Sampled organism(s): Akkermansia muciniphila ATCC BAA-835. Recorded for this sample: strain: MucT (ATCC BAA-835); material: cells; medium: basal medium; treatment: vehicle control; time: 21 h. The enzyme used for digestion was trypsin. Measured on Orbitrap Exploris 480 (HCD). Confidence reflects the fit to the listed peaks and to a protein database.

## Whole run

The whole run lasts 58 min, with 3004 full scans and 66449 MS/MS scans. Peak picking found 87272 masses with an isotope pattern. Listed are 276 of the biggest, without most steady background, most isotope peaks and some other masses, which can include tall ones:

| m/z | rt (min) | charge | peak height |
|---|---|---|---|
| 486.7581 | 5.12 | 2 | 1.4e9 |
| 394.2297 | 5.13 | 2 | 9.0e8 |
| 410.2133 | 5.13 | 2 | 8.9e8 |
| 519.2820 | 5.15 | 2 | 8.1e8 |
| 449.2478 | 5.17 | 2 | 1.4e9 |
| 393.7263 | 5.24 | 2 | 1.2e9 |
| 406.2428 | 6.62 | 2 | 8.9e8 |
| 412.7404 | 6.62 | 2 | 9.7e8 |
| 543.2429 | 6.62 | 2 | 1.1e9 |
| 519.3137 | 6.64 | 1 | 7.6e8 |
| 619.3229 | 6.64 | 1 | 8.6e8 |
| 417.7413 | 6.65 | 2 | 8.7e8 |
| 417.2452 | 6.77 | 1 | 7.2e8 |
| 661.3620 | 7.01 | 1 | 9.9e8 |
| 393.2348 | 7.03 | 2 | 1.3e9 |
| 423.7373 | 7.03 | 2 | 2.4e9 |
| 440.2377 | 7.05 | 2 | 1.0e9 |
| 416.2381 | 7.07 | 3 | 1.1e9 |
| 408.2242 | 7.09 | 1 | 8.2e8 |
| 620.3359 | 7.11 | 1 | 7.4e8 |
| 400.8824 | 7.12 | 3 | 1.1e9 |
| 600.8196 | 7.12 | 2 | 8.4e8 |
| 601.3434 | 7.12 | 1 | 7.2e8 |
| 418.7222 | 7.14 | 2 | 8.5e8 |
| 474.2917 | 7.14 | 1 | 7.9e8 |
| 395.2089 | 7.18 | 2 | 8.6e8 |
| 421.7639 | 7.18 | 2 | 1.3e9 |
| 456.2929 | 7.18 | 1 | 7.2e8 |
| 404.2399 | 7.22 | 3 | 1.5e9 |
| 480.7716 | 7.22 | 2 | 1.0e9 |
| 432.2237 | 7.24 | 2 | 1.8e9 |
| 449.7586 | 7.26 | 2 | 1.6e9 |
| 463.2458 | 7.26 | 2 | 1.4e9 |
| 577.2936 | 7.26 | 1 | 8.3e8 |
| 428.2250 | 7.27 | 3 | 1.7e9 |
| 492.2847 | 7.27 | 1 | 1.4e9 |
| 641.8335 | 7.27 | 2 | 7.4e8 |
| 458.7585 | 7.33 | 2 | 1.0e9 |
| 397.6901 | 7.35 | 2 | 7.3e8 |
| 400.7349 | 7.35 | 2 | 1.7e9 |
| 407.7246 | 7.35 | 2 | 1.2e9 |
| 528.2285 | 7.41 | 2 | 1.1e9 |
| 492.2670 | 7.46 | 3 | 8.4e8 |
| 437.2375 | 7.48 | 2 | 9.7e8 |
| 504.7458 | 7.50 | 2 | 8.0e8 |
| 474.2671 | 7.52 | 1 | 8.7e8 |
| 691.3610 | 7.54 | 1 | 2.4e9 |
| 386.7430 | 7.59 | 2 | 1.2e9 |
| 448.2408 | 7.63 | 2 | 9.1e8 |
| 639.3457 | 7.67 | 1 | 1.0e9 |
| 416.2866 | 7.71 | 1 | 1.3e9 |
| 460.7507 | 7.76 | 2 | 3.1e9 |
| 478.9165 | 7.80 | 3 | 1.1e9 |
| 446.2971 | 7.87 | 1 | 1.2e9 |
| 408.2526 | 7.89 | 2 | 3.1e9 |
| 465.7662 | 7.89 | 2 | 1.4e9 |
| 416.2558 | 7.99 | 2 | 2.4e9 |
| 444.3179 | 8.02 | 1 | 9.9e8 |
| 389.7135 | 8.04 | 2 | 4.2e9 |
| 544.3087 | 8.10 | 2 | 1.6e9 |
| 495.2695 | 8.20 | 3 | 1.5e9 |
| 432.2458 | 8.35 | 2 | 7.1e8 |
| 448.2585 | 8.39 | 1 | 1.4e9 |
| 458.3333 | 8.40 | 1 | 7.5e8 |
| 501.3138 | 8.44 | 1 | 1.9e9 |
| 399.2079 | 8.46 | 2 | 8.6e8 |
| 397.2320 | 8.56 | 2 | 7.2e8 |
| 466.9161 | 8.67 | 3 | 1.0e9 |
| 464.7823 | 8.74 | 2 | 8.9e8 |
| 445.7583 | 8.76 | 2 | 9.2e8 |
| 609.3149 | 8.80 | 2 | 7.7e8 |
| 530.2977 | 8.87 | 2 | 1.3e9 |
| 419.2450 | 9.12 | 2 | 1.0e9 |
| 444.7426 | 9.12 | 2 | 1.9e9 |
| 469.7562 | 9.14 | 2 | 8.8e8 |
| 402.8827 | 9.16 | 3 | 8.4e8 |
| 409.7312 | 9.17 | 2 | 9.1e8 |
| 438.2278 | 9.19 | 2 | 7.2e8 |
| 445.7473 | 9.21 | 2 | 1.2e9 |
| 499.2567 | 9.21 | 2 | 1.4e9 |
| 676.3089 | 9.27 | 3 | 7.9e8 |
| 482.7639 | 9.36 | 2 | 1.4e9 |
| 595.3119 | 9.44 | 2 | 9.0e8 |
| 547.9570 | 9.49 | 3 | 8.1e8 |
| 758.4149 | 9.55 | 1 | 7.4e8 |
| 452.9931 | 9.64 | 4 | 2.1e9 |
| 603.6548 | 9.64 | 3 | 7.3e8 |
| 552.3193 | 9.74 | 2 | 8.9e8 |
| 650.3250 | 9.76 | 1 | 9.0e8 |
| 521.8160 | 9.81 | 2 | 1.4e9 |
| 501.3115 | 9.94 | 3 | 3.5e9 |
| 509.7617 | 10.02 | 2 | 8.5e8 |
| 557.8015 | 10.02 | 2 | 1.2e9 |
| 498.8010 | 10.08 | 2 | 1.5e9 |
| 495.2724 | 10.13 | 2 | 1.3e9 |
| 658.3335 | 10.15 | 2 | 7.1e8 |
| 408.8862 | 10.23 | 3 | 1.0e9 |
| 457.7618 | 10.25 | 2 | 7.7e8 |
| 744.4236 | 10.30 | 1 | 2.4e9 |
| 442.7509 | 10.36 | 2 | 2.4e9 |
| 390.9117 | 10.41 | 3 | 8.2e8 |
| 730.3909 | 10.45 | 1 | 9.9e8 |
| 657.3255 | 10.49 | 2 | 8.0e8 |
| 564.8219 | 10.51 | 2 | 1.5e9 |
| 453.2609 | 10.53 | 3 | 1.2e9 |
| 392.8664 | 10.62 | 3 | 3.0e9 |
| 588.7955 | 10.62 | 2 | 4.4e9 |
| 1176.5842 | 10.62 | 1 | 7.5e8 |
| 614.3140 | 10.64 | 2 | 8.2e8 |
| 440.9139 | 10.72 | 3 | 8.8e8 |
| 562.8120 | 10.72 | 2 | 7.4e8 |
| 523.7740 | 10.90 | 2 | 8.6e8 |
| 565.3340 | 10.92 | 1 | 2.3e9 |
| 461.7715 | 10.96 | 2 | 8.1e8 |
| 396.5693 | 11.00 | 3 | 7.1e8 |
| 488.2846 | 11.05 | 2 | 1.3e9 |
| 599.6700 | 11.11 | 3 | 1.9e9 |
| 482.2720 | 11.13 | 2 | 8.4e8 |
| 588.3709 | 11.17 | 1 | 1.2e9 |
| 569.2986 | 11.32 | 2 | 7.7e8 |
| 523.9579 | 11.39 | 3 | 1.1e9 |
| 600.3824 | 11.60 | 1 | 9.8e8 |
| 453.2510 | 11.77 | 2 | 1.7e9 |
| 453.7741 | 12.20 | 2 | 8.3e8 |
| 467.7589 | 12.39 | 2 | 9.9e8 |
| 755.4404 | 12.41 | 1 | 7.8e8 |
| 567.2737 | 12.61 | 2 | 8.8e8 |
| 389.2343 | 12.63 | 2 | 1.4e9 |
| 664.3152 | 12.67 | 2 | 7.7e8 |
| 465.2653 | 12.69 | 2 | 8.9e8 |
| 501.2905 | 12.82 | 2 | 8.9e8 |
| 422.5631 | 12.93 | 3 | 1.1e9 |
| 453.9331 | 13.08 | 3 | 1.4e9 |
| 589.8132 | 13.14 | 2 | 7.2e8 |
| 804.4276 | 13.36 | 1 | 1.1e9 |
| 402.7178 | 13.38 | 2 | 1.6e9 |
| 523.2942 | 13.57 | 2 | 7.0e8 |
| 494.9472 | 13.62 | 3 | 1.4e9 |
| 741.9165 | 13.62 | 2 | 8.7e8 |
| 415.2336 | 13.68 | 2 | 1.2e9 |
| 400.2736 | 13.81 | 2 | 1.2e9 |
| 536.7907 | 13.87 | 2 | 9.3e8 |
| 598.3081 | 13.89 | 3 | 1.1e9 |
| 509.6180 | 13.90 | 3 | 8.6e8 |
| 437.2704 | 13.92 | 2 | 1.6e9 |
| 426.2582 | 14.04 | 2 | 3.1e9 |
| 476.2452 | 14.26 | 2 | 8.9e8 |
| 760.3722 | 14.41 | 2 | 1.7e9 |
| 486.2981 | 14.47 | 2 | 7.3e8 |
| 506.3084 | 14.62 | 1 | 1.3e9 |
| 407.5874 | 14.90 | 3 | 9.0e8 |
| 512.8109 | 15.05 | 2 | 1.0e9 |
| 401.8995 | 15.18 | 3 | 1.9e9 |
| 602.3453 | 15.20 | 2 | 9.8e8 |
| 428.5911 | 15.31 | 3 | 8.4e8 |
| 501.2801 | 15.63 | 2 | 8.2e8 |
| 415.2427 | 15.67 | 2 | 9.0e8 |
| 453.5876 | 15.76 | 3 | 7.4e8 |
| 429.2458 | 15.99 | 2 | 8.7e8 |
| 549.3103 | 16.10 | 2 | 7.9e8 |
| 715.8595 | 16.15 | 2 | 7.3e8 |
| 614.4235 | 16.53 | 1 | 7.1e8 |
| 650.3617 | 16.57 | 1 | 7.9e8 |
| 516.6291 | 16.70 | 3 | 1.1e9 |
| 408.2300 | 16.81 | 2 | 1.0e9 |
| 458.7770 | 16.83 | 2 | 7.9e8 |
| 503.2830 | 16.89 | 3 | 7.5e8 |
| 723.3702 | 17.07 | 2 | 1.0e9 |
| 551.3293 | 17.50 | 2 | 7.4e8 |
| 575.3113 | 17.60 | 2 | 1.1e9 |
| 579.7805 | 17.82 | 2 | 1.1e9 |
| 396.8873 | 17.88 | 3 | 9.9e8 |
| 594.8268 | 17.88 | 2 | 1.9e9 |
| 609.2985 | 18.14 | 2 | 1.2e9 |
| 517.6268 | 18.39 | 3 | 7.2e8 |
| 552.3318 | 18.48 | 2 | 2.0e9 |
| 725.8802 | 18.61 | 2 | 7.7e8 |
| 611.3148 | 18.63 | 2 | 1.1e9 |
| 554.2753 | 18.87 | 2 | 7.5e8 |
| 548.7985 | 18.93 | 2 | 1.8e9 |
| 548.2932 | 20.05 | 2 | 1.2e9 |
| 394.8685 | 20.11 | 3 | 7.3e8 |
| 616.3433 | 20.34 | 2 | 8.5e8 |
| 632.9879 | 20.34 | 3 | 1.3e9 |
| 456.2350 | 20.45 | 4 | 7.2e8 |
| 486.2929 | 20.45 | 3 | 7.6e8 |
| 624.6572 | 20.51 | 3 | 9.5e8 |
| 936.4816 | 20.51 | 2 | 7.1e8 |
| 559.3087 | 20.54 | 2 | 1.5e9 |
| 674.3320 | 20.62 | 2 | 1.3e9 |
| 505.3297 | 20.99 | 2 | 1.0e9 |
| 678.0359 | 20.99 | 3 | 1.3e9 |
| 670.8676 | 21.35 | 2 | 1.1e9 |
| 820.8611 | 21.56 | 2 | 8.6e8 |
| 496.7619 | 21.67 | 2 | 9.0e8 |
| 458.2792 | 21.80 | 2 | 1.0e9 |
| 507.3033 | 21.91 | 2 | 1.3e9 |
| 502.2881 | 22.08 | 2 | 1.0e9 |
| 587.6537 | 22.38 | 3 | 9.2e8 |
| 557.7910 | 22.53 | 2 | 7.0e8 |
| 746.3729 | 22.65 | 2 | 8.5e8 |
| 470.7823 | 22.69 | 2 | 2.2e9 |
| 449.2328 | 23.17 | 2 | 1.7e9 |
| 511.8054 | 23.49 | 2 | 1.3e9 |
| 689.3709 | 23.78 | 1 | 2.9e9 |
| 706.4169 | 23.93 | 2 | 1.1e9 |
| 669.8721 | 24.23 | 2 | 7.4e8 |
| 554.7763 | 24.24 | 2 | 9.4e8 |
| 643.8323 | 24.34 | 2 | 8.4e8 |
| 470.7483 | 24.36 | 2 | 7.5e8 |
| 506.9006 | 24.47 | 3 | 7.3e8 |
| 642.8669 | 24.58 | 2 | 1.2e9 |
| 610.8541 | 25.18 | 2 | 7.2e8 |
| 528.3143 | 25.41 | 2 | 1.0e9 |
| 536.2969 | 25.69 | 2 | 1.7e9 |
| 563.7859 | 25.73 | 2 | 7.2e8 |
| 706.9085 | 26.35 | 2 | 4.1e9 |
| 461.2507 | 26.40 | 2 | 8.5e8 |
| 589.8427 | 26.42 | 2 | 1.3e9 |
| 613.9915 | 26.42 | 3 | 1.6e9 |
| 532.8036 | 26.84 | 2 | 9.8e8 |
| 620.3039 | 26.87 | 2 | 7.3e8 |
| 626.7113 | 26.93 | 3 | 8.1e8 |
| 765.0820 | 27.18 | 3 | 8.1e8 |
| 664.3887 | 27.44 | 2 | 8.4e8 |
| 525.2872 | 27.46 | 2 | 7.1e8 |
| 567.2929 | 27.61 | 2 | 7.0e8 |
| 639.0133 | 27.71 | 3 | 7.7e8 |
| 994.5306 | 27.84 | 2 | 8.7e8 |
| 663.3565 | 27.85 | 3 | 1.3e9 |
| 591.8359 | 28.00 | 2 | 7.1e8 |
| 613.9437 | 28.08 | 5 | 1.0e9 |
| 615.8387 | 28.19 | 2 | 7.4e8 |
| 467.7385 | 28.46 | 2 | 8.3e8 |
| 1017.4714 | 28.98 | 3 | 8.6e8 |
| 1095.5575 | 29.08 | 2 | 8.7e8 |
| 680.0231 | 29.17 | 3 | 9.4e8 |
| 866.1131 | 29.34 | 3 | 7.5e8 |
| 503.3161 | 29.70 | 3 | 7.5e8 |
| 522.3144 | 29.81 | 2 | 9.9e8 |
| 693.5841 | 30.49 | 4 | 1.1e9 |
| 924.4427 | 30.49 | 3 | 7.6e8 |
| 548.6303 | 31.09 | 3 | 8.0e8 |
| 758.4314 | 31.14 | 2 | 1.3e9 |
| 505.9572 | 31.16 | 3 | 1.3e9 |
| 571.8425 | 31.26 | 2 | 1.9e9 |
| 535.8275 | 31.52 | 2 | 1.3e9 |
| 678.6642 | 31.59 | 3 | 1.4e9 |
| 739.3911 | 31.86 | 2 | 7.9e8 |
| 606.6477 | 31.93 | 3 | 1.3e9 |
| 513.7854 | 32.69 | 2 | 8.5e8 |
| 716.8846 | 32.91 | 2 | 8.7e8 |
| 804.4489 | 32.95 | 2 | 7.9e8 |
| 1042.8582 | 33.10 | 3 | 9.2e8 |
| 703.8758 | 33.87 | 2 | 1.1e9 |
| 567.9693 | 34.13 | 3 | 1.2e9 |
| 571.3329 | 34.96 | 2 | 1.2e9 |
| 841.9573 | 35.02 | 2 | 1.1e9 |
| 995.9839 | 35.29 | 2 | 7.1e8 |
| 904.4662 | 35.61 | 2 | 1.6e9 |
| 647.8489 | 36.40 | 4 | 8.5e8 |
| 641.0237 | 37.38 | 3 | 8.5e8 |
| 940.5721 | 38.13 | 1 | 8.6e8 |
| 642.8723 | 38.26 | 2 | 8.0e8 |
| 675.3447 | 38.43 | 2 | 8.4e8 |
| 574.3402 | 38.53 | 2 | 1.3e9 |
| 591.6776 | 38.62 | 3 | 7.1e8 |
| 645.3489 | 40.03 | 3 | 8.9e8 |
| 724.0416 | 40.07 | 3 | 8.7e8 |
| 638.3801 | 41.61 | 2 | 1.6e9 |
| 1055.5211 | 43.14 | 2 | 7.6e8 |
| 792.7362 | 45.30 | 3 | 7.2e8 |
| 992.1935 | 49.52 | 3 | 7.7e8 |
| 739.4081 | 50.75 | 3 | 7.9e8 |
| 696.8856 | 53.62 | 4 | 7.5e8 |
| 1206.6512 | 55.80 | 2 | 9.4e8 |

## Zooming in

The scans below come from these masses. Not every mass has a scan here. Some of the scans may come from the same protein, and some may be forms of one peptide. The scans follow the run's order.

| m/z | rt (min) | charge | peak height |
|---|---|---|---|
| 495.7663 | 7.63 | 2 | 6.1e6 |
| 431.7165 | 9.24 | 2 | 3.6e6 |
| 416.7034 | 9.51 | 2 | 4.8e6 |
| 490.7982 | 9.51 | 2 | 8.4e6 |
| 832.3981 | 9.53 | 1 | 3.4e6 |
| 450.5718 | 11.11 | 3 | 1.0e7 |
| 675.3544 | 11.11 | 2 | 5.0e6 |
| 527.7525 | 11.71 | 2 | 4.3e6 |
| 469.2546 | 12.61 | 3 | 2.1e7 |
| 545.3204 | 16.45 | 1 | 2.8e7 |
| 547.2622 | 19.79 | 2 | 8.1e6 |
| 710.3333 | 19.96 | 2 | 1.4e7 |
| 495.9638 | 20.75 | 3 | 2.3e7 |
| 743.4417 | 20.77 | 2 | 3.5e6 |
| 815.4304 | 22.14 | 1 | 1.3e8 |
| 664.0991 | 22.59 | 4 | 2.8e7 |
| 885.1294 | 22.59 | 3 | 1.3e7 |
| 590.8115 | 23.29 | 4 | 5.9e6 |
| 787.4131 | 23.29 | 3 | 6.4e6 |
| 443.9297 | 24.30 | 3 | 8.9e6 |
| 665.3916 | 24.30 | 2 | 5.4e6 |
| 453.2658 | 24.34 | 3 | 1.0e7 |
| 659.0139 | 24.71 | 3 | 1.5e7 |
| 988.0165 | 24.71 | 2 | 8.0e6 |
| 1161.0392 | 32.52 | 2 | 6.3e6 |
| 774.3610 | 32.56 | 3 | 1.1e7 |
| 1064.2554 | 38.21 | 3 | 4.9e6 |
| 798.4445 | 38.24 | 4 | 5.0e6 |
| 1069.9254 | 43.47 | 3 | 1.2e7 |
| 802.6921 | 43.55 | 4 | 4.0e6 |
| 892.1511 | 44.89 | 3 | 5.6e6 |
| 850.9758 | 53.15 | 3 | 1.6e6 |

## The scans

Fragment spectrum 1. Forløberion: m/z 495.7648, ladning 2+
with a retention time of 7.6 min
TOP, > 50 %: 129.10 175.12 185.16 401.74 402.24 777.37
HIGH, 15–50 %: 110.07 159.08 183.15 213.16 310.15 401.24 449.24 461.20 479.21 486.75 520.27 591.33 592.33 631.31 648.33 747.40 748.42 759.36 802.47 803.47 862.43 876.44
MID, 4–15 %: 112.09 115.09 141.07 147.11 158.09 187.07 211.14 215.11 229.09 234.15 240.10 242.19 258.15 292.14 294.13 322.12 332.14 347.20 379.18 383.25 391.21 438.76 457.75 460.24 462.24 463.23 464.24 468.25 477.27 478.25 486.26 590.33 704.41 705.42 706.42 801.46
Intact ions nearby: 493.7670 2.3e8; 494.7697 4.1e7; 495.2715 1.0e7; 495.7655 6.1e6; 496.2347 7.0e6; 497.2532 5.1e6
Best match: LVEQASQSK with an M+1 precursor
Reliability: 90%
Fragment assignments:
777.37: y7
185.16: a2
129.10: y1-H2O
520.27: y5
213.16: b2
648.33: y6
449.24: y4
759.36: y7-H2O
631.31: y6-NH3
876.44: y8
147.11: y1
234.15: y2
486.26: precursor-H2O^2

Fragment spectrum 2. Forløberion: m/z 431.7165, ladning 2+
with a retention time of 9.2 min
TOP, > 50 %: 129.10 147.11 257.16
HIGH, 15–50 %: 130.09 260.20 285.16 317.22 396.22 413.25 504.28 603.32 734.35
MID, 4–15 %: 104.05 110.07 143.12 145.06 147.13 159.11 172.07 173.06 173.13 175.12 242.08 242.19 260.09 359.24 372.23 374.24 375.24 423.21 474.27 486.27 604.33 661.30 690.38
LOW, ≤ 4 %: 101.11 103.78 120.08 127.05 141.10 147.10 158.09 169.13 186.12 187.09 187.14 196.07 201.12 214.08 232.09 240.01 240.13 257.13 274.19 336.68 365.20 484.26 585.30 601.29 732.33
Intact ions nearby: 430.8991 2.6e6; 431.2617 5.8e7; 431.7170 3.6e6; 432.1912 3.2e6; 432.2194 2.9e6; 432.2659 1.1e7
Best match: DGSVETVR
Reliability: 99%
Fragment assignments:
257.16: y2-NH3
504.28: y4
175.12: y1
375.24: y3
690.38: y6
173.06: b2
145.06: a2
242.08: b3-H2O
260.09: b3
486.27: y4-H2O
158.09: y1-NH3
365.20: y7-H2O^2
232.09: a3
274.19: y2

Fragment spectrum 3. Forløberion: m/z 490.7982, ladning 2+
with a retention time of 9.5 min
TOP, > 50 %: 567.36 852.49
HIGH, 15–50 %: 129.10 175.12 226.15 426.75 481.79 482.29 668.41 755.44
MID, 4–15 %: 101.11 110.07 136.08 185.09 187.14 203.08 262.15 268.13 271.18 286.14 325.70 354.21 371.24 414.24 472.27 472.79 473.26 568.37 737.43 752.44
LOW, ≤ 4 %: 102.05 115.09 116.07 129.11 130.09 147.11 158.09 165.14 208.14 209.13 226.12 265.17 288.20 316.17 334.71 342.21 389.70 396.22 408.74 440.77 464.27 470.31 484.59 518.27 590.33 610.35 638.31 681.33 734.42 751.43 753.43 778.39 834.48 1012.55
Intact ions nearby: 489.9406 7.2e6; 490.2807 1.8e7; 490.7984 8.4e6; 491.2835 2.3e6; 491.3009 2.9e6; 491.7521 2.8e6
Best match: KPSTPVPVR
Reliability: 99%
Fragment assignments:
852.49: y8
567.36: y5
755.44: y7
175.12: y1
482.29: precursor-NH3^2
426.75: y8^2
481.79: precursor-H2O^2
668.41: y6
226.15: b2
325.70: y6-H2O^2
268.13: int PST-H2O
371.24: y3
737.43: y7-H2O
101.11: a1
286.14: int PST
354.21: b7^2
414.24: b4
185.09: int PS
209.13: b2-NH3
834.48: y8-H2O
158.09: y1-NH3
334.71: y6^2
129.11: immonium R
470.31: y4
396.22: b4-H2O
208.14: b2-H2O

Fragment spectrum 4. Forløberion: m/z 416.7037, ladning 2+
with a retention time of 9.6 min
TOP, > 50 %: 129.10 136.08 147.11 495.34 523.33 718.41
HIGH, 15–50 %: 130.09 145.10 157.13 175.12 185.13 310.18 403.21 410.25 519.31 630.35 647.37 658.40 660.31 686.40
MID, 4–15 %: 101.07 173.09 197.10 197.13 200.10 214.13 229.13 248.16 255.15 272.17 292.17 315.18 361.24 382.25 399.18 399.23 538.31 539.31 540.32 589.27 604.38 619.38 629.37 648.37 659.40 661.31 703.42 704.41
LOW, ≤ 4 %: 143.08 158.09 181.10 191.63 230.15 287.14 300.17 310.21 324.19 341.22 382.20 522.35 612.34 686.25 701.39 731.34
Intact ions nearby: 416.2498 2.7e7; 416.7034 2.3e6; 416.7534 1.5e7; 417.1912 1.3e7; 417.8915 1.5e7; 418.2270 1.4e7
Best match: TAAADPMR
Reliability: 85%
Fragment assignments:
175.12: y1
660.31: y6
403.21: y3
145.10: a2
173.09: b2
589.27: y5
158.09: y1-NH3
Likely co-fragmented peptide: IAQGTLTK [z=2] - y1 147.11, b2 185.13, y2 248.16, y3 361.24, y5 519.31, y6 647.37, y7 718.41

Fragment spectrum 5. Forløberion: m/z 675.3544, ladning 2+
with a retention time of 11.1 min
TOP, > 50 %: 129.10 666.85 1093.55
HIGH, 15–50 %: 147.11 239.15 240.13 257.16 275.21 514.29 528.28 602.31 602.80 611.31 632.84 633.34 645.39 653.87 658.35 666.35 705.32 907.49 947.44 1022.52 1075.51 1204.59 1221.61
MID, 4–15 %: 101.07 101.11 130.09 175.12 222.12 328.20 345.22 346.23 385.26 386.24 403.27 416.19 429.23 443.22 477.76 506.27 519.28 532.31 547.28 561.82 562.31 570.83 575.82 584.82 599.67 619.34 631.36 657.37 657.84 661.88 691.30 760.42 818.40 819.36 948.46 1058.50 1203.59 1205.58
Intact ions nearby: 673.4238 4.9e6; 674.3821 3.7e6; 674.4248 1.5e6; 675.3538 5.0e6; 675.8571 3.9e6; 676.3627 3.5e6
Best match: KQADFDLEQKK
Reliability: 99%
Fragment assignments:
129.10: y1-H2O
1093.55: y9
666.85: precursor-NH3^2
1221.61: y10
240.13: b2-NH3
1204.59: y10-NH3
907.49: y7
645.39: y5
611.31: y10^2
1075.51: b9
239.15: b2-H2O
947.44: b8
1022.52: y8
602.80: y10-NH3^2
705.32: b6
257.16: b2
275.21: y2
666.35: precursor-H2O^2
602.31: b10^2
147.11: y1
1203.59: b10
443.22: b4
403.27: y3
818.40: b7
760.42: y6
532.31: y4
101.07: immonium Q
547.28: y9^2
101.11: a1
328.20: b3
385.26: y3-H2O
386.24: y3-NH3
130.09: y1-NH3

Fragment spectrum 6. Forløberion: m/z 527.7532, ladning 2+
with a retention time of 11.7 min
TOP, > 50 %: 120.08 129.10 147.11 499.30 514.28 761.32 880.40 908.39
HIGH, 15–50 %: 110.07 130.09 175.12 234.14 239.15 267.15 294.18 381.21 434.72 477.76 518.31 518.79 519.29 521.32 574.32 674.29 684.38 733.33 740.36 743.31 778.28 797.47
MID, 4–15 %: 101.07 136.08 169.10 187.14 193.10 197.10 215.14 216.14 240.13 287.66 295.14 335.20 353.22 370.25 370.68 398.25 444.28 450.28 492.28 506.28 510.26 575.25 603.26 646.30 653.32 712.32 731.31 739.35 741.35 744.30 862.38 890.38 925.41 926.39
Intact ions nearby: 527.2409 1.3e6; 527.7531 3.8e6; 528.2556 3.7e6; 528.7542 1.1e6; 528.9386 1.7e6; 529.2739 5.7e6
Best match: ADREMASFK
Reliability: 99%
Fragment assignments:
129.10: y1-H2O
761.32: b7
147.11: y1
120.08: immonium F
880.40: a8
908.39: b8
130.09: y1-NH3
674.29: b6
294.18: y2
743.31: b7-H2O
434.72: y7^2
381.21: y3
733.33: a7
646.30: a6
890.38: b8-H2O
603.26: b5
744.30: b7-NH3

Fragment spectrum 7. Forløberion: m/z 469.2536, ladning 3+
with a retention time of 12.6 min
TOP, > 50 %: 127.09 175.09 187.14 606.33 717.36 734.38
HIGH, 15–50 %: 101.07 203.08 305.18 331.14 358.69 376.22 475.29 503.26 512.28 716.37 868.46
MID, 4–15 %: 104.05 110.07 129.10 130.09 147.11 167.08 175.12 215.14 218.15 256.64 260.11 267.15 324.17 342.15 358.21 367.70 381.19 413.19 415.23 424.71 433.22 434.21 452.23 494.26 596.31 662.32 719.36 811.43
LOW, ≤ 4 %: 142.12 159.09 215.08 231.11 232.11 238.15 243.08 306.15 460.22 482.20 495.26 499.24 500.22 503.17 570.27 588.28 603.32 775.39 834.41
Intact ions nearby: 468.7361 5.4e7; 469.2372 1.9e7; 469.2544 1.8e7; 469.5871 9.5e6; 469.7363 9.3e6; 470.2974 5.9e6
Best match: TISVHGPTTPGPNK
Reliability: 99%
Fragment assignments:
187.14: a2
503.26: y10^2
868.46: y9
512.28: y5
596.31: y12^2
110.07: immonium H
147.11: y1
324.17: int SVH
129.10: y1-H2O
811.43: y8
358.21: y3
256.64: y5^2
215.14: b2
415.23: y4
130.09: y1-NH3
381.19: int SVHG
495.26: y5-NH3
306.15: int SVH-H2O

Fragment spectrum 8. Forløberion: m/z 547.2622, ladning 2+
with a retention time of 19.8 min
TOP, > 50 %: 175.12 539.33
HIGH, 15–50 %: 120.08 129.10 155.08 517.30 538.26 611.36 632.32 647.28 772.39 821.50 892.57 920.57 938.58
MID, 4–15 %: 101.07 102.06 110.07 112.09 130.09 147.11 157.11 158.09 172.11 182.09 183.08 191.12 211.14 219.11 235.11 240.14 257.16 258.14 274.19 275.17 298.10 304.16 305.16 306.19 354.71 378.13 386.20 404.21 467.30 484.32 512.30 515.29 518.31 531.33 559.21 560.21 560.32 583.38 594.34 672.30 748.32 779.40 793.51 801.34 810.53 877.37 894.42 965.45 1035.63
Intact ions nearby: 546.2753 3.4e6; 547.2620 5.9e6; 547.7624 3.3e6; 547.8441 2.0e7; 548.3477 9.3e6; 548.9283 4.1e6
Best match: QADFDLEQK
Reliability: 99%
Fragment assignments:
120.08: immonium F
129.10: y1-H2O
538.26: precursor-H2O^2
632.32: y5
517.30: y4
559.21: b5-H2O
257.16: y2-H2O
894.42: y7
275.17: y2
258.14: y2-NH3
147.11: y1
101.07: a1
801.34: b7-H2O
779.40: y6
386.20: y3-H2O
172.11: a2
183.08: b2-NH3
102.06: immonium E
378.13: int DFD
404.21: y3
298.10: b3-NH3
672.30: b6-H2O
130.09: y1-NH3
965.45: y8
182.09: b2-H2O
Likely co-fragmented peptide: RQNLVPLVR [z=2] - y1 175.12, y2 274.19, y4 484.32, b4 512.30, b5 611.36, b7 821.50, b8 920.57, y8 938.58

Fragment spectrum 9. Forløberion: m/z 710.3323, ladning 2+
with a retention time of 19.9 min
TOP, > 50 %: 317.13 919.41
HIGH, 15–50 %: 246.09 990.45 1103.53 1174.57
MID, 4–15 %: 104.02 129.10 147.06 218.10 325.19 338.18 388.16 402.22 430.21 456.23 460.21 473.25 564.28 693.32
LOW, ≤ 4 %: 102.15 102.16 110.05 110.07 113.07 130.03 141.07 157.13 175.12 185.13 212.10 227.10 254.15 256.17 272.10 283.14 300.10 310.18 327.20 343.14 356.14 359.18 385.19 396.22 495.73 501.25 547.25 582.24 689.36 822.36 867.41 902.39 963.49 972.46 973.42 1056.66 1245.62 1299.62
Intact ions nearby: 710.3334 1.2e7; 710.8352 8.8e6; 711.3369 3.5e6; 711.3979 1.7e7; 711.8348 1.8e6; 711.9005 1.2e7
Best match: C(pam)AALAPEEPEYR
Reliability: 85%
Fragment assignments:
919.41: y7
317.13: b3
990.45: y8
1103.53: y9
246.09: b2
1174.57: y10
564.28: y4
218.10: a2
430.21: b4
147.06: a1
693.32: y5
460.21: y7^2
338.18: y2
473.25: a5
402.22: a4
501.25: b5
256.17: int AAL
185.13: int AL
157.13: int AL-CO
327.20: int AALA
1245.62: y11
822.36: y6
902.39: y7-NH3
547.25: y4-NH3
175.12: y1
495.73: y8^2
973.42: y8-NH3
582.24: int PEEPE
356.14: int PEE
227.10: int PE

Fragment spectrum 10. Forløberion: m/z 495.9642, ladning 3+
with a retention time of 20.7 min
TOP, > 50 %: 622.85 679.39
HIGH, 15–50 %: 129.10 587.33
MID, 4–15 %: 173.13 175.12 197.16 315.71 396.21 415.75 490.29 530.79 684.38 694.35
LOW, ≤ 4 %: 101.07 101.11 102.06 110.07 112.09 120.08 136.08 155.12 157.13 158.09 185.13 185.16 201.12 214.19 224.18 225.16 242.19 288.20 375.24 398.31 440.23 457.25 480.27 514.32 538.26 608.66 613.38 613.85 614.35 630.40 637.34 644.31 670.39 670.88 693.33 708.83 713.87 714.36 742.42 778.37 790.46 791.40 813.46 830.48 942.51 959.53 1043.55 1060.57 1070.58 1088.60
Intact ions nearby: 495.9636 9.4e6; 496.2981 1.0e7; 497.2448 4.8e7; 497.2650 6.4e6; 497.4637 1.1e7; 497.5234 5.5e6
Best match: KIALTEAEVSLRR
Reliability: 99%
Fragment assignments:
622.85: y11^2
679.39: y12^2
587.33: y10^2
530.79: y9^2
490.29: precursor-NH3^3
175.12: y1
415.75: y7^2
315.71: y5^2
173.13: int SL-CO
185.13: int IA
101.11: a1
813.46: y7-NH3
157.13: int IA-CO
614.35: y11-H2O^2 13C
613.85: y11-H2O^2
242.19: b2
1043.55: y9-NH3
480.27: y8^2
214.19: a2
225.16: b2-NH3
742.42: y6-NH3
224.18: b2-H2O
942.51: y8-NH3
630.40: y5
613.38: y5-NH3
670.39: y12-H2O^2
201.12: int SL
1060.57: y9
102.06: immonium E
158.09: y1-NH3
670.88: y12-NH3^2
112.09: immonium R-NH3
959.53: y8
830.48: y7

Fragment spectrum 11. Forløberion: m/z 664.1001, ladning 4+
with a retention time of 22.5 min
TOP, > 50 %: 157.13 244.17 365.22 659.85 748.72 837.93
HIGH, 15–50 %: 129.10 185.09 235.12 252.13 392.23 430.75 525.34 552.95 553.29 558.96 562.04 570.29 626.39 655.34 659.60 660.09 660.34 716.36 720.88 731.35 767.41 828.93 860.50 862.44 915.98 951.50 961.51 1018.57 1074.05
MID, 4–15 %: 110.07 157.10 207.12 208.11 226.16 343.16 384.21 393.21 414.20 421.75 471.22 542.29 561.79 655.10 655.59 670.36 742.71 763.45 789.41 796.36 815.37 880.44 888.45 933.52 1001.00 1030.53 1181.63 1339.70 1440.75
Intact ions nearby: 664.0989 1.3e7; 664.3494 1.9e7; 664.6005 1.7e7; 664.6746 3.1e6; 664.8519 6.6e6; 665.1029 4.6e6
Best match: QPAIPSSAAGVPHTSAYSAPHTPLAPK
Reliability: 99%
Fragment assignments:
837.93: y16^2
659.85: precursor-NH3^4
244.17: y2
748.72: y23^3
660.09: precursor-NH3^4 13C
659.60: precursor-H2O^4
860.50: y8
558.96: y16^3
235.12: int PH
961.51: b11-H2O
862.44: b10-H2O
525.34: y5
430.75: y8^2
828.93: y16-H2O^2
392.23: b4-H2O
129.10: y1-H2O
716.36: y22^3
915.98: y18^2
720.88: y14^2
626.39: y6
951.50: y19^2
660.34: precursor-NH3^4 13C2
185.09: int PS
1074.05: y22^2
1018.57: y10
393.21: b4-NH3
789.41: y15^2
157.10: int GV
1030.53: y21^2
208.11: b2-H2O
226.16: y2-H2O
414.20: int PSSAA
880.44: b10
110.07: immonium H
471.22: int PSSAAG
888.45: b19-H2O^2
1181.63: y11
421.75: y8-H2O^2
763.45: y7
343.16: int PSSA
670.36: y13^2
207.12: int PH-CO
1339.70: y13
1440.75: y14

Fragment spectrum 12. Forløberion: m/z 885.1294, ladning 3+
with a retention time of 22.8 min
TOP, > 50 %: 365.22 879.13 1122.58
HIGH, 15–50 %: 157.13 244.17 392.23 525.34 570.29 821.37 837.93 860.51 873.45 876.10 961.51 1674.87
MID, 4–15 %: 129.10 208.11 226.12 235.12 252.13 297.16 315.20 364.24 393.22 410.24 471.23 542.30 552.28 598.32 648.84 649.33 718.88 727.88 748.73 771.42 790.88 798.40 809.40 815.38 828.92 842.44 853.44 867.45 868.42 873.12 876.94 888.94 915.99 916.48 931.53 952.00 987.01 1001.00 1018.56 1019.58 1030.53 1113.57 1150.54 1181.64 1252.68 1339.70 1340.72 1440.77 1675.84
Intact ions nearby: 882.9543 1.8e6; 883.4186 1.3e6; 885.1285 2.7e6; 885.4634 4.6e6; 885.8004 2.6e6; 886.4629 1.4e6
Same neutral mass as scan 11, at another charge and at about the same time. The peaks in common include scan 11's y8, y10, y11, y13, y14, y16^2, y18^2 and y21^2.
Best match: QPAIPSSAAGVPHTSAYSAPHTPLAPK
Reliability: 99%
Fragment assignments:
1122.58: y23^2
879.13: precursor-H2O^3
837.93: y16^2
525.34: y5
392.23: b4-H2O
961.51: b11-H2O
860.51: y8
1674.87: y16
244.17: y2
393.22: b4-NH3
1113.57: b23^2
1018.56: y10
297.16: b3
410.24: b4
129.10: y1-H2O
1339.70: y13
235.12: int PH
1030.53: y21^2
828.92: y16-H2O^2
648.84: b14-H2O^2
208.11: b2-H2O
1181.64: y11
598.32: b13-H2O^2
1252.68: y12
1440.77: y14
888.94: b19-NH3^2
649.33: b14-NH3^2
987.01: y20^2
931.53: y9
915.99: y18^2
727.88: b16-H2O^2
809.40: b17-H2O^2
315.20: y3
226.12: b2

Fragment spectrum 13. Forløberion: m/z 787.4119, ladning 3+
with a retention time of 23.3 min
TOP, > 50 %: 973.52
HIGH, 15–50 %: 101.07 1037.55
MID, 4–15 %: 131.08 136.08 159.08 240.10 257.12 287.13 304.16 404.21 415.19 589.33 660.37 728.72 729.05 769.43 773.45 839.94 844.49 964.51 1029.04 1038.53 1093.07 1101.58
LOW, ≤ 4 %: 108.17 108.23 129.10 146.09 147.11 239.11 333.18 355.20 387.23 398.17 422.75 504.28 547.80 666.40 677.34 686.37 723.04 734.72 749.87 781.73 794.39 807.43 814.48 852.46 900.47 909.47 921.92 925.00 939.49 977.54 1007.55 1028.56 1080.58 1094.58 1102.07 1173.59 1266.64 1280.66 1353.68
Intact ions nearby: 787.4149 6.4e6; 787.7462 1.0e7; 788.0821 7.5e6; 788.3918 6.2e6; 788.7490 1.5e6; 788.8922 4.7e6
Best match: SAQQPAVRLEGESYALAGKAGEK
Reliability: 99%
Fragment assignments:
973.52: y19^2
1037.55: y20^2
101.07: immonium Q
660.37: y7
773.45: y8
589.33: y6
257.12: int QQ
287.13: b3
844.49: y9
1029.04: y20-NH3^2
159.08: b2
415.19: b4
131.08: a2
1101.58: y21^2
964.51: y19-H2O^2
136.08: immonium Y
1093.07: y21-NH3^2
404.21: y4
839.94: y16^2
129.10: y1-H2O
925.00: y18^2
1007.55: y10
1094.58: y11
422.75: y9^2
387.23: y8^2
677.34: b13^2
147.11: y1
794.39: b15^2
781.73: precursor-NH3^3
333.18: y3
504.28: y10^2
734.72: y21^3
1266.64: b12
666.40: int PAVRLE
547.80: y11^2
398.17: b4-NH3
1353.68: b13
1080.58: b10
749.87: b14-H2O^2

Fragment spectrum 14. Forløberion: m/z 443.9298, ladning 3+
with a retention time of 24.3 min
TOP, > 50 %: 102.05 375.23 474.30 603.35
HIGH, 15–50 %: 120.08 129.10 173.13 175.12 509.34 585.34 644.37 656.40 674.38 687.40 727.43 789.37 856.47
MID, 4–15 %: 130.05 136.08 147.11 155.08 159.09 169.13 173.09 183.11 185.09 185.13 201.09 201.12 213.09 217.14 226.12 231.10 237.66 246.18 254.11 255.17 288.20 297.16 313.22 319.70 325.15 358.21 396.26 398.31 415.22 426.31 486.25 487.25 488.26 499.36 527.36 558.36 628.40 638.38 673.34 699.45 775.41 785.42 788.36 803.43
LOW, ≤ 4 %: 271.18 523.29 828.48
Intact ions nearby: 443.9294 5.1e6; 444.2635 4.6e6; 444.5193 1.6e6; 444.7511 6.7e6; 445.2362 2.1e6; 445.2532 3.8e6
Relative to scan 10, the neutral mass is about 156.10 Da lighter. Shared peaks include that scan's y1. Shifted by that mass, divided by the ion's charge: that scan's y5 to 474.30 (y4 here), y5^2 to 237.66 (y4^2 here), y7 to 674.38 (y6 here), y8 to 803.43 (y7 here).
Best match: KIALTEAEVSLR
Reliability: 99%
Fragment assignments:
474.30: y4
375.23: y3
603.35: y5
102.05: immonium E
674.38: y6
656.40: b6
175.12: y1
173.13: int SL-CO
509.34: b5-H2O
727.43: b7
585.34: y5-H2O
856.47: b8
201.09: int EA
426.31: b4
288.20: y2
527.36: b5
201.12: int SL
213.09: int TE-H2O
173.09: int EA-CO
628.40: a6
183.11: int SL-H2O
638.38: b6-H2O
803.43: y7
785.42: y7-H2O
185.13: int IA
255.17: b5-H2O^2
313.22: b3
358.21: y3-NH3
319.70: b6-H2O^2
415.22: int ALTE
398.31: a4
499.36: a5
237.66: y4^2
231.10: int TE
271.18: y2-NH3
828.48: a8

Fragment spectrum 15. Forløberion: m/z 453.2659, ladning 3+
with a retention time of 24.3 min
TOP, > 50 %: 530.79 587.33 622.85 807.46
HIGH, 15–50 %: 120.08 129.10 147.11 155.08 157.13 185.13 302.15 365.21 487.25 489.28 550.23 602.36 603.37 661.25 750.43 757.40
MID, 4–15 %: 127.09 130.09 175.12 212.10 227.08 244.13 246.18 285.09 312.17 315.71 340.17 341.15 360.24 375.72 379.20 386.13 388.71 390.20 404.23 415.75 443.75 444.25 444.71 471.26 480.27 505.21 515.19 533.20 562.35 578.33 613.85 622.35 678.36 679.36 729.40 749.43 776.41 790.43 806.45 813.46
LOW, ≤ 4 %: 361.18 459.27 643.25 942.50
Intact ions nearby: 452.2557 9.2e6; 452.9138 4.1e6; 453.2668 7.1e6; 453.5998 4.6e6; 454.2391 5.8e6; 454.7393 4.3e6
Compared with scan 10, this peptide measures about 128.09 Da lighter. The peaks in common include that scan's y1, y5^2, y7^2, y8^2, y9^2, y10^2 and y11^2.
Best match: IALTEAEVSLRR
Reliability: 99%
Fragment assignments:
587.33: y10^2
622.85: y11^2
530.79: y9^2
157.13: a2
185.13: b2
480.27: y8^2
415.75: y7^2
613.85: y11-H2O^2
175.12: y1
315.71: y5^2
578.33: y10-H2O^2
813.46: y7-NH3
471.26: y8-H2O^2
942.50: y8-NH3

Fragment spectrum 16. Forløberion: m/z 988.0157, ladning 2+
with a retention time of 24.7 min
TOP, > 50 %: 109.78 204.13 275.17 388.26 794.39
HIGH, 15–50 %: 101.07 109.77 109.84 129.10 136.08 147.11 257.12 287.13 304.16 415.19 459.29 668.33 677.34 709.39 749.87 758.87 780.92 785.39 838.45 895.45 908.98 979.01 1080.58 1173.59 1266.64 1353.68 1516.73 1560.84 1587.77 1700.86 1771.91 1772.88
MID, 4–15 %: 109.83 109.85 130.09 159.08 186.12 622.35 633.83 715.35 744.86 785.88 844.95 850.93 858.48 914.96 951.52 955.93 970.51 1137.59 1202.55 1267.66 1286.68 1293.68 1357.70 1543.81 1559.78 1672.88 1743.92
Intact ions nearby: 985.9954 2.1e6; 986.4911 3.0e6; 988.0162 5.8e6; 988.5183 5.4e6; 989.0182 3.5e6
Relative to scan 13, the neutral mass is about 385.20 Da lighter. Shared peaks include scan 13's b3, b4, b10, b12, b13, b13^2, b15^2 and y1. Moved by the same mass: scan 13's y6 to 204.13 (y2 here), y7 to 275.17 (y3 here), y8 to 388.26 (y4 here), y9 to 459.29 (y5 here), y10 to 622.35 (y6 here).
Best match: SAQQPAVRLEGESYALAGK
Reliability: 99%
Fragment assignments:
275.17: y3
204.13: y2
794.39: b15^2
388.26: y4
1560.84: y15
1587.77: b15
1700.86: b16
1771.91: b17
979.01: precursor-H2O^2
415.19: b4
129.10: y1-H2O
1080.58: b10
780.92: y15^2
459.29: y5
749.87: b14-H2O^2
101.07: immonium Q
287.13: b3
1266.64: b12
1353.68: b13
677.34: b13^2
257.12: int QQ
147.11: y1
709.39: y7
1516.73: b14
895.45: y9
668.33: b13-H2O^2
785.39: b15-H2O^2
758.87: b14^2
136.08: immonium Y
908.98: y17^2
838.45: b8
844.95: y16^2
186.12: y2-H2O
850.93: b16^2
1137.59: b11
951.52: b9
1293.68: y12
633.83: b12^2
785.88: b15-NH3^2
1543.81: y15-NH3
1559.78: a15
159.08: b2
130.09: y1-NH3
622.35: y6
914.96: b18^2

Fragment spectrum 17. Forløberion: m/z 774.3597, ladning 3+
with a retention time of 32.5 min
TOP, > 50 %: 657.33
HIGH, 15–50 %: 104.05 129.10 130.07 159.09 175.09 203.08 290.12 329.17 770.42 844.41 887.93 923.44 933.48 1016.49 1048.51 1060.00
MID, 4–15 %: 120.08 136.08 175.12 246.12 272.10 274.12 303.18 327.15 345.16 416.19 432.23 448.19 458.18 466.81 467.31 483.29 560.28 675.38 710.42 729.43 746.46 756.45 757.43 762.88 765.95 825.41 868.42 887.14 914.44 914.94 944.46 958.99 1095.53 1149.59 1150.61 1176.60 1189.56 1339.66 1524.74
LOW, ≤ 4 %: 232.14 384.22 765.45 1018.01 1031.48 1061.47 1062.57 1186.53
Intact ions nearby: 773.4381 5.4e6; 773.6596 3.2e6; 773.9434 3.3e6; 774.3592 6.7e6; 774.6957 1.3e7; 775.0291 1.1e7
Best match: MASWASYGQYKDYLPQEAGR
Reliability: 99%
Fragment assignments:
657.33: y6
923.44: y16^2
175.09: a2
887.93: y15^2
1060.00: y18^2
203.08: b2
1048.51: y9
104.05: immonium M
159.09: immonium W
933.48: y8
329.17: y6^2
1016.49: y17^2
844.41: y14^2
770.42: y7
290.12: b3
1176.60: y10
762.88: y13^2
136.08: immonium Y
274.12: int SW
1095.53: y19^2
246.12: int SW-CO
1339.66: y11
303.18: y3
345.16: int ASW
175.12: y1
560.28: y5
1524.74: y13
432.23: y4
914.94: y16-NH3^2
327.15: int ASW-H2O
458.18: b4-H2O
272.10: b3-H2O
416.19: int ASWA
914.44: y16-H2O^2
1031.48: y9-NH3
232.14: y2

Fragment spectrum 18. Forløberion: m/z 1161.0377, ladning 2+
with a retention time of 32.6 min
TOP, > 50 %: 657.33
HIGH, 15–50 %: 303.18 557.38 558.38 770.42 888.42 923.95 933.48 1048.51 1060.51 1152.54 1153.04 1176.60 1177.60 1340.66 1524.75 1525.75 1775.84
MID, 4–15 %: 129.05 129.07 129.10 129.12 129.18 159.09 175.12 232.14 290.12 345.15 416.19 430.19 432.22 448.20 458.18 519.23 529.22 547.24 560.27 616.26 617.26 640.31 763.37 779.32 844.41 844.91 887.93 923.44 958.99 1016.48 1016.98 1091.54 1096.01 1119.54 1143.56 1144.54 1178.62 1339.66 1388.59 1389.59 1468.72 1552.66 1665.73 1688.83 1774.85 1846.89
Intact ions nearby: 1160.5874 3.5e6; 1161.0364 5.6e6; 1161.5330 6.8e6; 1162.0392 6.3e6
Same neutral mass as scan 17, in a different charge state and at about the same time. Recurring here: scan 17's y9, y10, y11, y13, y14^2, y15^2, y16^2 and y17^2.
Best match: MASWASYGQYKDYLPQEAGR
Reliability: 99%
Fragment assignments:
657.33: y6
1525.75: y13 13C
933.48: y8
1048.51: y9
1524.75: y13
770.42: y7
1177.60: y10 13C
303.18: y3
1176.60: y10
1339.66: y11
175.12: y1
159.09: immonium W
290.12: b3
844.91: y14^2 13C
232.14: y2
416.19: int ASWA
345.15: int ASW
458.18: b4-H2O
1774.85: y15
529.22: b5-H2O
432.22: y4
779.32: b7-H2O
547.24: b5
923.44: y16^2
844.41: y14^2
640.31: y6-NH3
616.26: b6-H2O
560.27: y5
887.93: y15^2
1388.59: b12
1016.48: y17^2

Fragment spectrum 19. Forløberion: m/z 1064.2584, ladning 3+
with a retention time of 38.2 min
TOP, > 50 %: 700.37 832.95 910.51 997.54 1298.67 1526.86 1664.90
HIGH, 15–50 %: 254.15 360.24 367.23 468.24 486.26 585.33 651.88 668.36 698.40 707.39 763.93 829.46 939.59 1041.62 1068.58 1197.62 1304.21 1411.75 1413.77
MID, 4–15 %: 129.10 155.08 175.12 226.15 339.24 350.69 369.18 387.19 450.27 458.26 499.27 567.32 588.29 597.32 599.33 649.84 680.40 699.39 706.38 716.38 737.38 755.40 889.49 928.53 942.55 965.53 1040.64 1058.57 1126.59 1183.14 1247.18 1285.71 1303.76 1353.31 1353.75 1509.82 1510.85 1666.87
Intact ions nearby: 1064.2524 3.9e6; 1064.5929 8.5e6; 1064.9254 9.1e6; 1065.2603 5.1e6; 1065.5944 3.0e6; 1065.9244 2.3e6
Best match: VGETVVIKITNMQIPGVITEASPIPGADGKR
Reliability: 99%
Fragment assignments:
832.95: y17^2
910.51: y9
700.37: y7
1526.86: b14
997.54: y10
1664.90: y17
1298.67: y13
1068.58: y11
1411.75: y14
254.15: int PGV
707.39: b13^2
486.26: b5
1197.62: y12
1413.77: b13
698.40: b7
360.24: y3
367.23: int IPGV
585.33: b6
939.59: b9
763.93: b14^2
1247.18: y24^2
387.19: b4
1058.57: precursor-NH3^3
1285.71: b12
155.08: int PG
1509.82: b14-NH3
597.32: int PGVITE
1040.64: b10
175.12: y1
889.49: y18^2
1126.59: y22^2
649.84: y13^2
369.18: b4-H2O
567.32: b6-H2O
458.26: a5
129.10: a2
706.38: y14^2
680.40: b7-H2O
1183.14: y23^2
350.69: y7^2
499.27: y10^2

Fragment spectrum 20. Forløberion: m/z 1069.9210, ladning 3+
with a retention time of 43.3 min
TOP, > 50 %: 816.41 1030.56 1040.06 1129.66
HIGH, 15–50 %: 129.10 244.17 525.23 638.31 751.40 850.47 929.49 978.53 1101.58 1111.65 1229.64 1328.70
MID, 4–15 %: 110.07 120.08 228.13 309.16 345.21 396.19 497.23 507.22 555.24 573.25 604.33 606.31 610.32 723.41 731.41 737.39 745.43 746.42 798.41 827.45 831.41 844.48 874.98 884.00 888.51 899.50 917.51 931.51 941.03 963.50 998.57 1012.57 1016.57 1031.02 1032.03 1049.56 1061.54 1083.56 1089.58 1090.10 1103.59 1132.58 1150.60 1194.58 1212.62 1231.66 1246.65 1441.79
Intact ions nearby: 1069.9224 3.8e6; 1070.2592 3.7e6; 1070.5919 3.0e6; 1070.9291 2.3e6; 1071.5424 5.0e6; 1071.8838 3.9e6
Best match: LGAFDKIATIVPPNSELIVQATLPDSTATPK
Reliability: 99%
Fragment assignments:
1129.66: b11
816.41: y8
1040.06: y20^2
1101.58: y11
638.31: int PPNSEL
1229.64: y12
525.23: int PPNSE
1328.70: y13
1111.65: b11-H2O
929.49: y9
244.17: y2
129.10: y1-H2O
1212.62: y12-NH3
745.43: b7
917.51: b9
1012.57: b10-H2O
604.33: y6
573.25: int PDSTAT
1441.79: y14
884.00: b17^2
874.98: b17-H2O^2
120.08: immonium F
345.21: y3
827.45: b16^2
931.51: b18-H2O^2
1083.56: y11-H2O
1089.58: y21^2
798.41: y8-H2O
396.19: int PPNS
899.50: b9-H2O
309.16: int PPN
606.31: y12-H2O^2
228.13: int VQ

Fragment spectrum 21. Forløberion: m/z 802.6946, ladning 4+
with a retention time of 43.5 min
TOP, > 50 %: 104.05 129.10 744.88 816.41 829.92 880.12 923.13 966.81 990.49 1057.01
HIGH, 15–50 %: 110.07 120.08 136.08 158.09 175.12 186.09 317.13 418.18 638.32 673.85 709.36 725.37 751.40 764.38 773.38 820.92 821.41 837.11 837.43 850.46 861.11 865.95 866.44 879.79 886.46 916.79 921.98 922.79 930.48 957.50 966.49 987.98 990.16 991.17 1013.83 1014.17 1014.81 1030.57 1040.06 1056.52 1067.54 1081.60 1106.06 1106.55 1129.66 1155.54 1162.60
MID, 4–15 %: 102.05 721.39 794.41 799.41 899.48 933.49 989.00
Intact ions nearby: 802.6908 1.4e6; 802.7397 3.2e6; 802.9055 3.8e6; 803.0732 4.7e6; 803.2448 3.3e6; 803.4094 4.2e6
The same neutral mass as scan 20, in a different charge state and at about the same time. The peaks in common include that scan's b11, y8 and y20^2.
Best match: LGAFDKIATIVPPNSELIVQATLPDSTATPK
Reliability: 60%
Fragment assignments:
129.10: y1-H2O
816.41: y8
1040.06: y20^2
1129.66: b11
120.08: immonium F
721.39: y14^2
899.48: b9-H2O
102.05: immonium E

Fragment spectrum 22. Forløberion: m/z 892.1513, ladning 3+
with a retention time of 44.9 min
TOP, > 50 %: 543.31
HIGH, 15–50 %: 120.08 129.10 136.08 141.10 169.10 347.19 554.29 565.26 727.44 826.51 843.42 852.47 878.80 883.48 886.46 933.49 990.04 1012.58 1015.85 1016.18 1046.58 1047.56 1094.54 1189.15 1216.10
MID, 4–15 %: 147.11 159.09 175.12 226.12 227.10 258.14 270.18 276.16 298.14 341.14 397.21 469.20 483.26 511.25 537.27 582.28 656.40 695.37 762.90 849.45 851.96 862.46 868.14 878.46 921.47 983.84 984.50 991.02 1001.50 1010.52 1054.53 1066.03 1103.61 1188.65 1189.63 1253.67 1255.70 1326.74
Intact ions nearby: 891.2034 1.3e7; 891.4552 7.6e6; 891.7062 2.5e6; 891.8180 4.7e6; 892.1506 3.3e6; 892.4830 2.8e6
Best match: APENGILLYGGYVADKWVAIPVAEK with an M+1 precursor
Reliability: 99%
Fragment assignments:
543.31: y5
129.10: y1-H2O
1046.58: y19^2
933.49: y17^2
727.44: y7
136.08: immonium Y
1012.58: y9
826.51: y8
141.10: a2
990.04: y18^2
347.19: y3
169.10: b2
554.29: a6
1189.15: y22^2 13C
565.26: b6-NH3
852.47: y16^2 13C
582.28: b6
159.09: immonium W
868.14: y24^3
1010.52: b10-H2O
147.11: y1
656.40: y6
695.37: b7
1326.74: y12
1255.70: y11
851.96: y16^2
227.10: int PE
1188.65: y22^2
276.16: y2
469.20: b5
298.14: b3
258.14: y2-H2O

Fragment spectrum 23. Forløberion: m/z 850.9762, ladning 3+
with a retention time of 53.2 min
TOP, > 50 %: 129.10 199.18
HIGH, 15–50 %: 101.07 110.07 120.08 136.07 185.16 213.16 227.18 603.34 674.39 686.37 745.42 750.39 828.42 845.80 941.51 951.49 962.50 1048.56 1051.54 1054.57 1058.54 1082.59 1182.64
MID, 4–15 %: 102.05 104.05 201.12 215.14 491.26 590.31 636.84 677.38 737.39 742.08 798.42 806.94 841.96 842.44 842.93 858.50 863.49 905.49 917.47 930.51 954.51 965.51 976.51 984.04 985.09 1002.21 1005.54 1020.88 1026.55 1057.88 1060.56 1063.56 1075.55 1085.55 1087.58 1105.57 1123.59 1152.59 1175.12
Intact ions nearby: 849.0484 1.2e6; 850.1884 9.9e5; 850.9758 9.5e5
Best match: not identified

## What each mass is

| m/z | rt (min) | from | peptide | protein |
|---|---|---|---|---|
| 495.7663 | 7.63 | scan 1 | LVEQASQSK with an M+1 precursor | - |
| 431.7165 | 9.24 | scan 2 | DGSVETVR | Carboxynorspermidine/carboxyspermidine decarboxylase (B2UM32) |
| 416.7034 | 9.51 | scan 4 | TAAADPMR | Uncharacterized protein (B2UPQ4) |
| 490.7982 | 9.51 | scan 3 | KPSTPVPVR | Uncharacterized protein (B2UPQ4) |
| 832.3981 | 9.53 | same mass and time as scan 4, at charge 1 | TAAADPMR | Uncharacterized protein (B2UPQ4) |
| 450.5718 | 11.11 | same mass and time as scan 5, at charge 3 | KQADFDLEQKK | HlyD family efflux transporter periplasmic adaptor subunit (B2UPZ6) |
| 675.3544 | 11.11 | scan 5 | KQADFDLEQKK | HlyD family efflux transporter periplasmic adaptor subunit (B2UPZ6) |
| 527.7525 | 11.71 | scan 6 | ADREMASFK | HlyD family efflux transporter periplasmic adaptor subunit (B2UPZ6) |
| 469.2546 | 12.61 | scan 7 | TISVHGPTTPGPNK | Uncharacterized protein (B2UPQ4) |
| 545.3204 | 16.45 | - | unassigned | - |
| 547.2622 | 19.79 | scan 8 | QADFDLEQK | HlyD family efflux transporter periplasmic adaptor subunit (B2UPZ6) |
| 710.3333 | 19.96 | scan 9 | C(pam)AALAPEEPEYR | Uncharacterized protein (B2UPQ4) |
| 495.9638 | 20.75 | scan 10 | KIALTEAEVSLRR | HlyD family efflux transporter periplasmic adaptor subunit (B2UPZ6) |
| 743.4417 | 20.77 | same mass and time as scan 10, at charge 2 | KIALTEAEVSLRR | HlyD family efflux transporter periplasmic adaptor subunit (B2UPZ6) |
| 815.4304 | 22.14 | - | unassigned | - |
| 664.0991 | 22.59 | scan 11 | QPAIPSSAAGVPHTSAYSAPHTPLAPK | Uncharacterized protein (B2UPQ4) |
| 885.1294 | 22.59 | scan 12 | QPAIPSSAAGVPHTSAYSAPHTPLAPK | Uncharacterized protein (B2UPQ4) |
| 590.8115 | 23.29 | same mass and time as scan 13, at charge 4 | SAQQPAVRLEGESYALAGKAGEK | Carboxynorspermidine/carboxyspermidine decarboxylase (B2UM32) |
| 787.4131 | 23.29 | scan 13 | SAQQPAVRLEGESYALAGKAGEK | Carboxynorspermidine/carboxyspermidine decarboxylase (B2UM32) |
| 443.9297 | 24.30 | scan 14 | KIALTEAEVSLR | HlyD family efflux transporter periplasmic adaptor subunit (B2UPZ6) |
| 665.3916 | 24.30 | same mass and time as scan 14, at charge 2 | KIALTEAEVSLR | HlyD family efflux transporter periplasmic adaptor subunit (B2UPZ6) |
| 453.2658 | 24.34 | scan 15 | IALTEAEVSLRR | HlyD family efflux transporter periplasmic adaptor subunit (B2UPZ6) |
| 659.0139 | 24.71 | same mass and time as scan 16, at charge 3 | SAQQPAVRLEGESYALAGK | Carboxynorspermidine/carboxyspermidine decarboxylase (B2UM32) |
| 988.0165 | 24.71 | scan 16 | SAQQPAVRLEGESYALAGK | Carboxynorspermidine/carboxyspermidine decarboxylase (B2UM32) |
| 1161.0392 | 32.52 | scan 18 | MASWASYGQYKDYLPQEAGR | Uncharacterized protein (B2UPQ4) |
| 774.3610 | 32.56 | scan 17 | MASWASYGQYKDYLPQEAGR | Uncharacterized protein (B2UPQ4) |
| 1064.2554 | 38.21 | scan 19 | VGETVVIKITNMQIPGVITEASPIPGADGKR | HlyD family efflux transporter periplasmic adaptor subunit (B2UPZ6) |
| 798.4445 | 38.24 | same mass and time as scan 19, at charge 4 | VGETVVIKITNMQIPGVITEASPIPGADGKR | HlyD family efflux transporter periplasmic adaptor subunit (B2UPZ6) |
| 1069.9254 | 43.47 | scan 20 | LGAFDKIATIVPPNSELIVQATLPDSTATPK | HlyD family efflux transporter periplasmic adaptor subunit (B2UPZ6) |
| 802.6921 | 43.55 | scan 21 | LGAFDKIATIVPPNSELIVQATLPDSTATPK (uncertain) | HlyD family efflux transporter periplasmic adaptor subunit (B2UPZ6), if the peptide is right |
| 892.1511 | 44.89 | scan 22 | APENGILLYGGYVADKWVAIPVAEK with an M+1 precursor | HlyD family efflux transporter periplasmic adaptor subunit (B2UPZ6) |
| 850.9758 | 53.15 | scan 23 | unassigned | - |

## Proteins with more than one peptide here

- Scans 2, 13 and 16: 3 peptides of Carboxynorspermidine/carboxyspermidine decarboxylase (Amuc_1657, B2UM32). These scans cover residues 297-319 and 381-388 of its 400 residues.
- Scans 3, 4, 7, 9, 11, 12, 17 and 18: 6 peptides of Uncharacterized protein (Amuc_2123, B2UPQ4). These scans cover residues 118-144, 151-164, 186-205, 331-350 and 405-413 of its 516 residues.
- Scans 5, 6, 8, 10, 14, 15, 19, 20 and 22: 9 peptides of HlyD family efflux transporter periplasmic adaptor subunit (Amuc_0694, B2UPZ6). These scans cover residues 232-254, 264-297 and 304-365 of its 394 residues. Scan 21 may belong here too.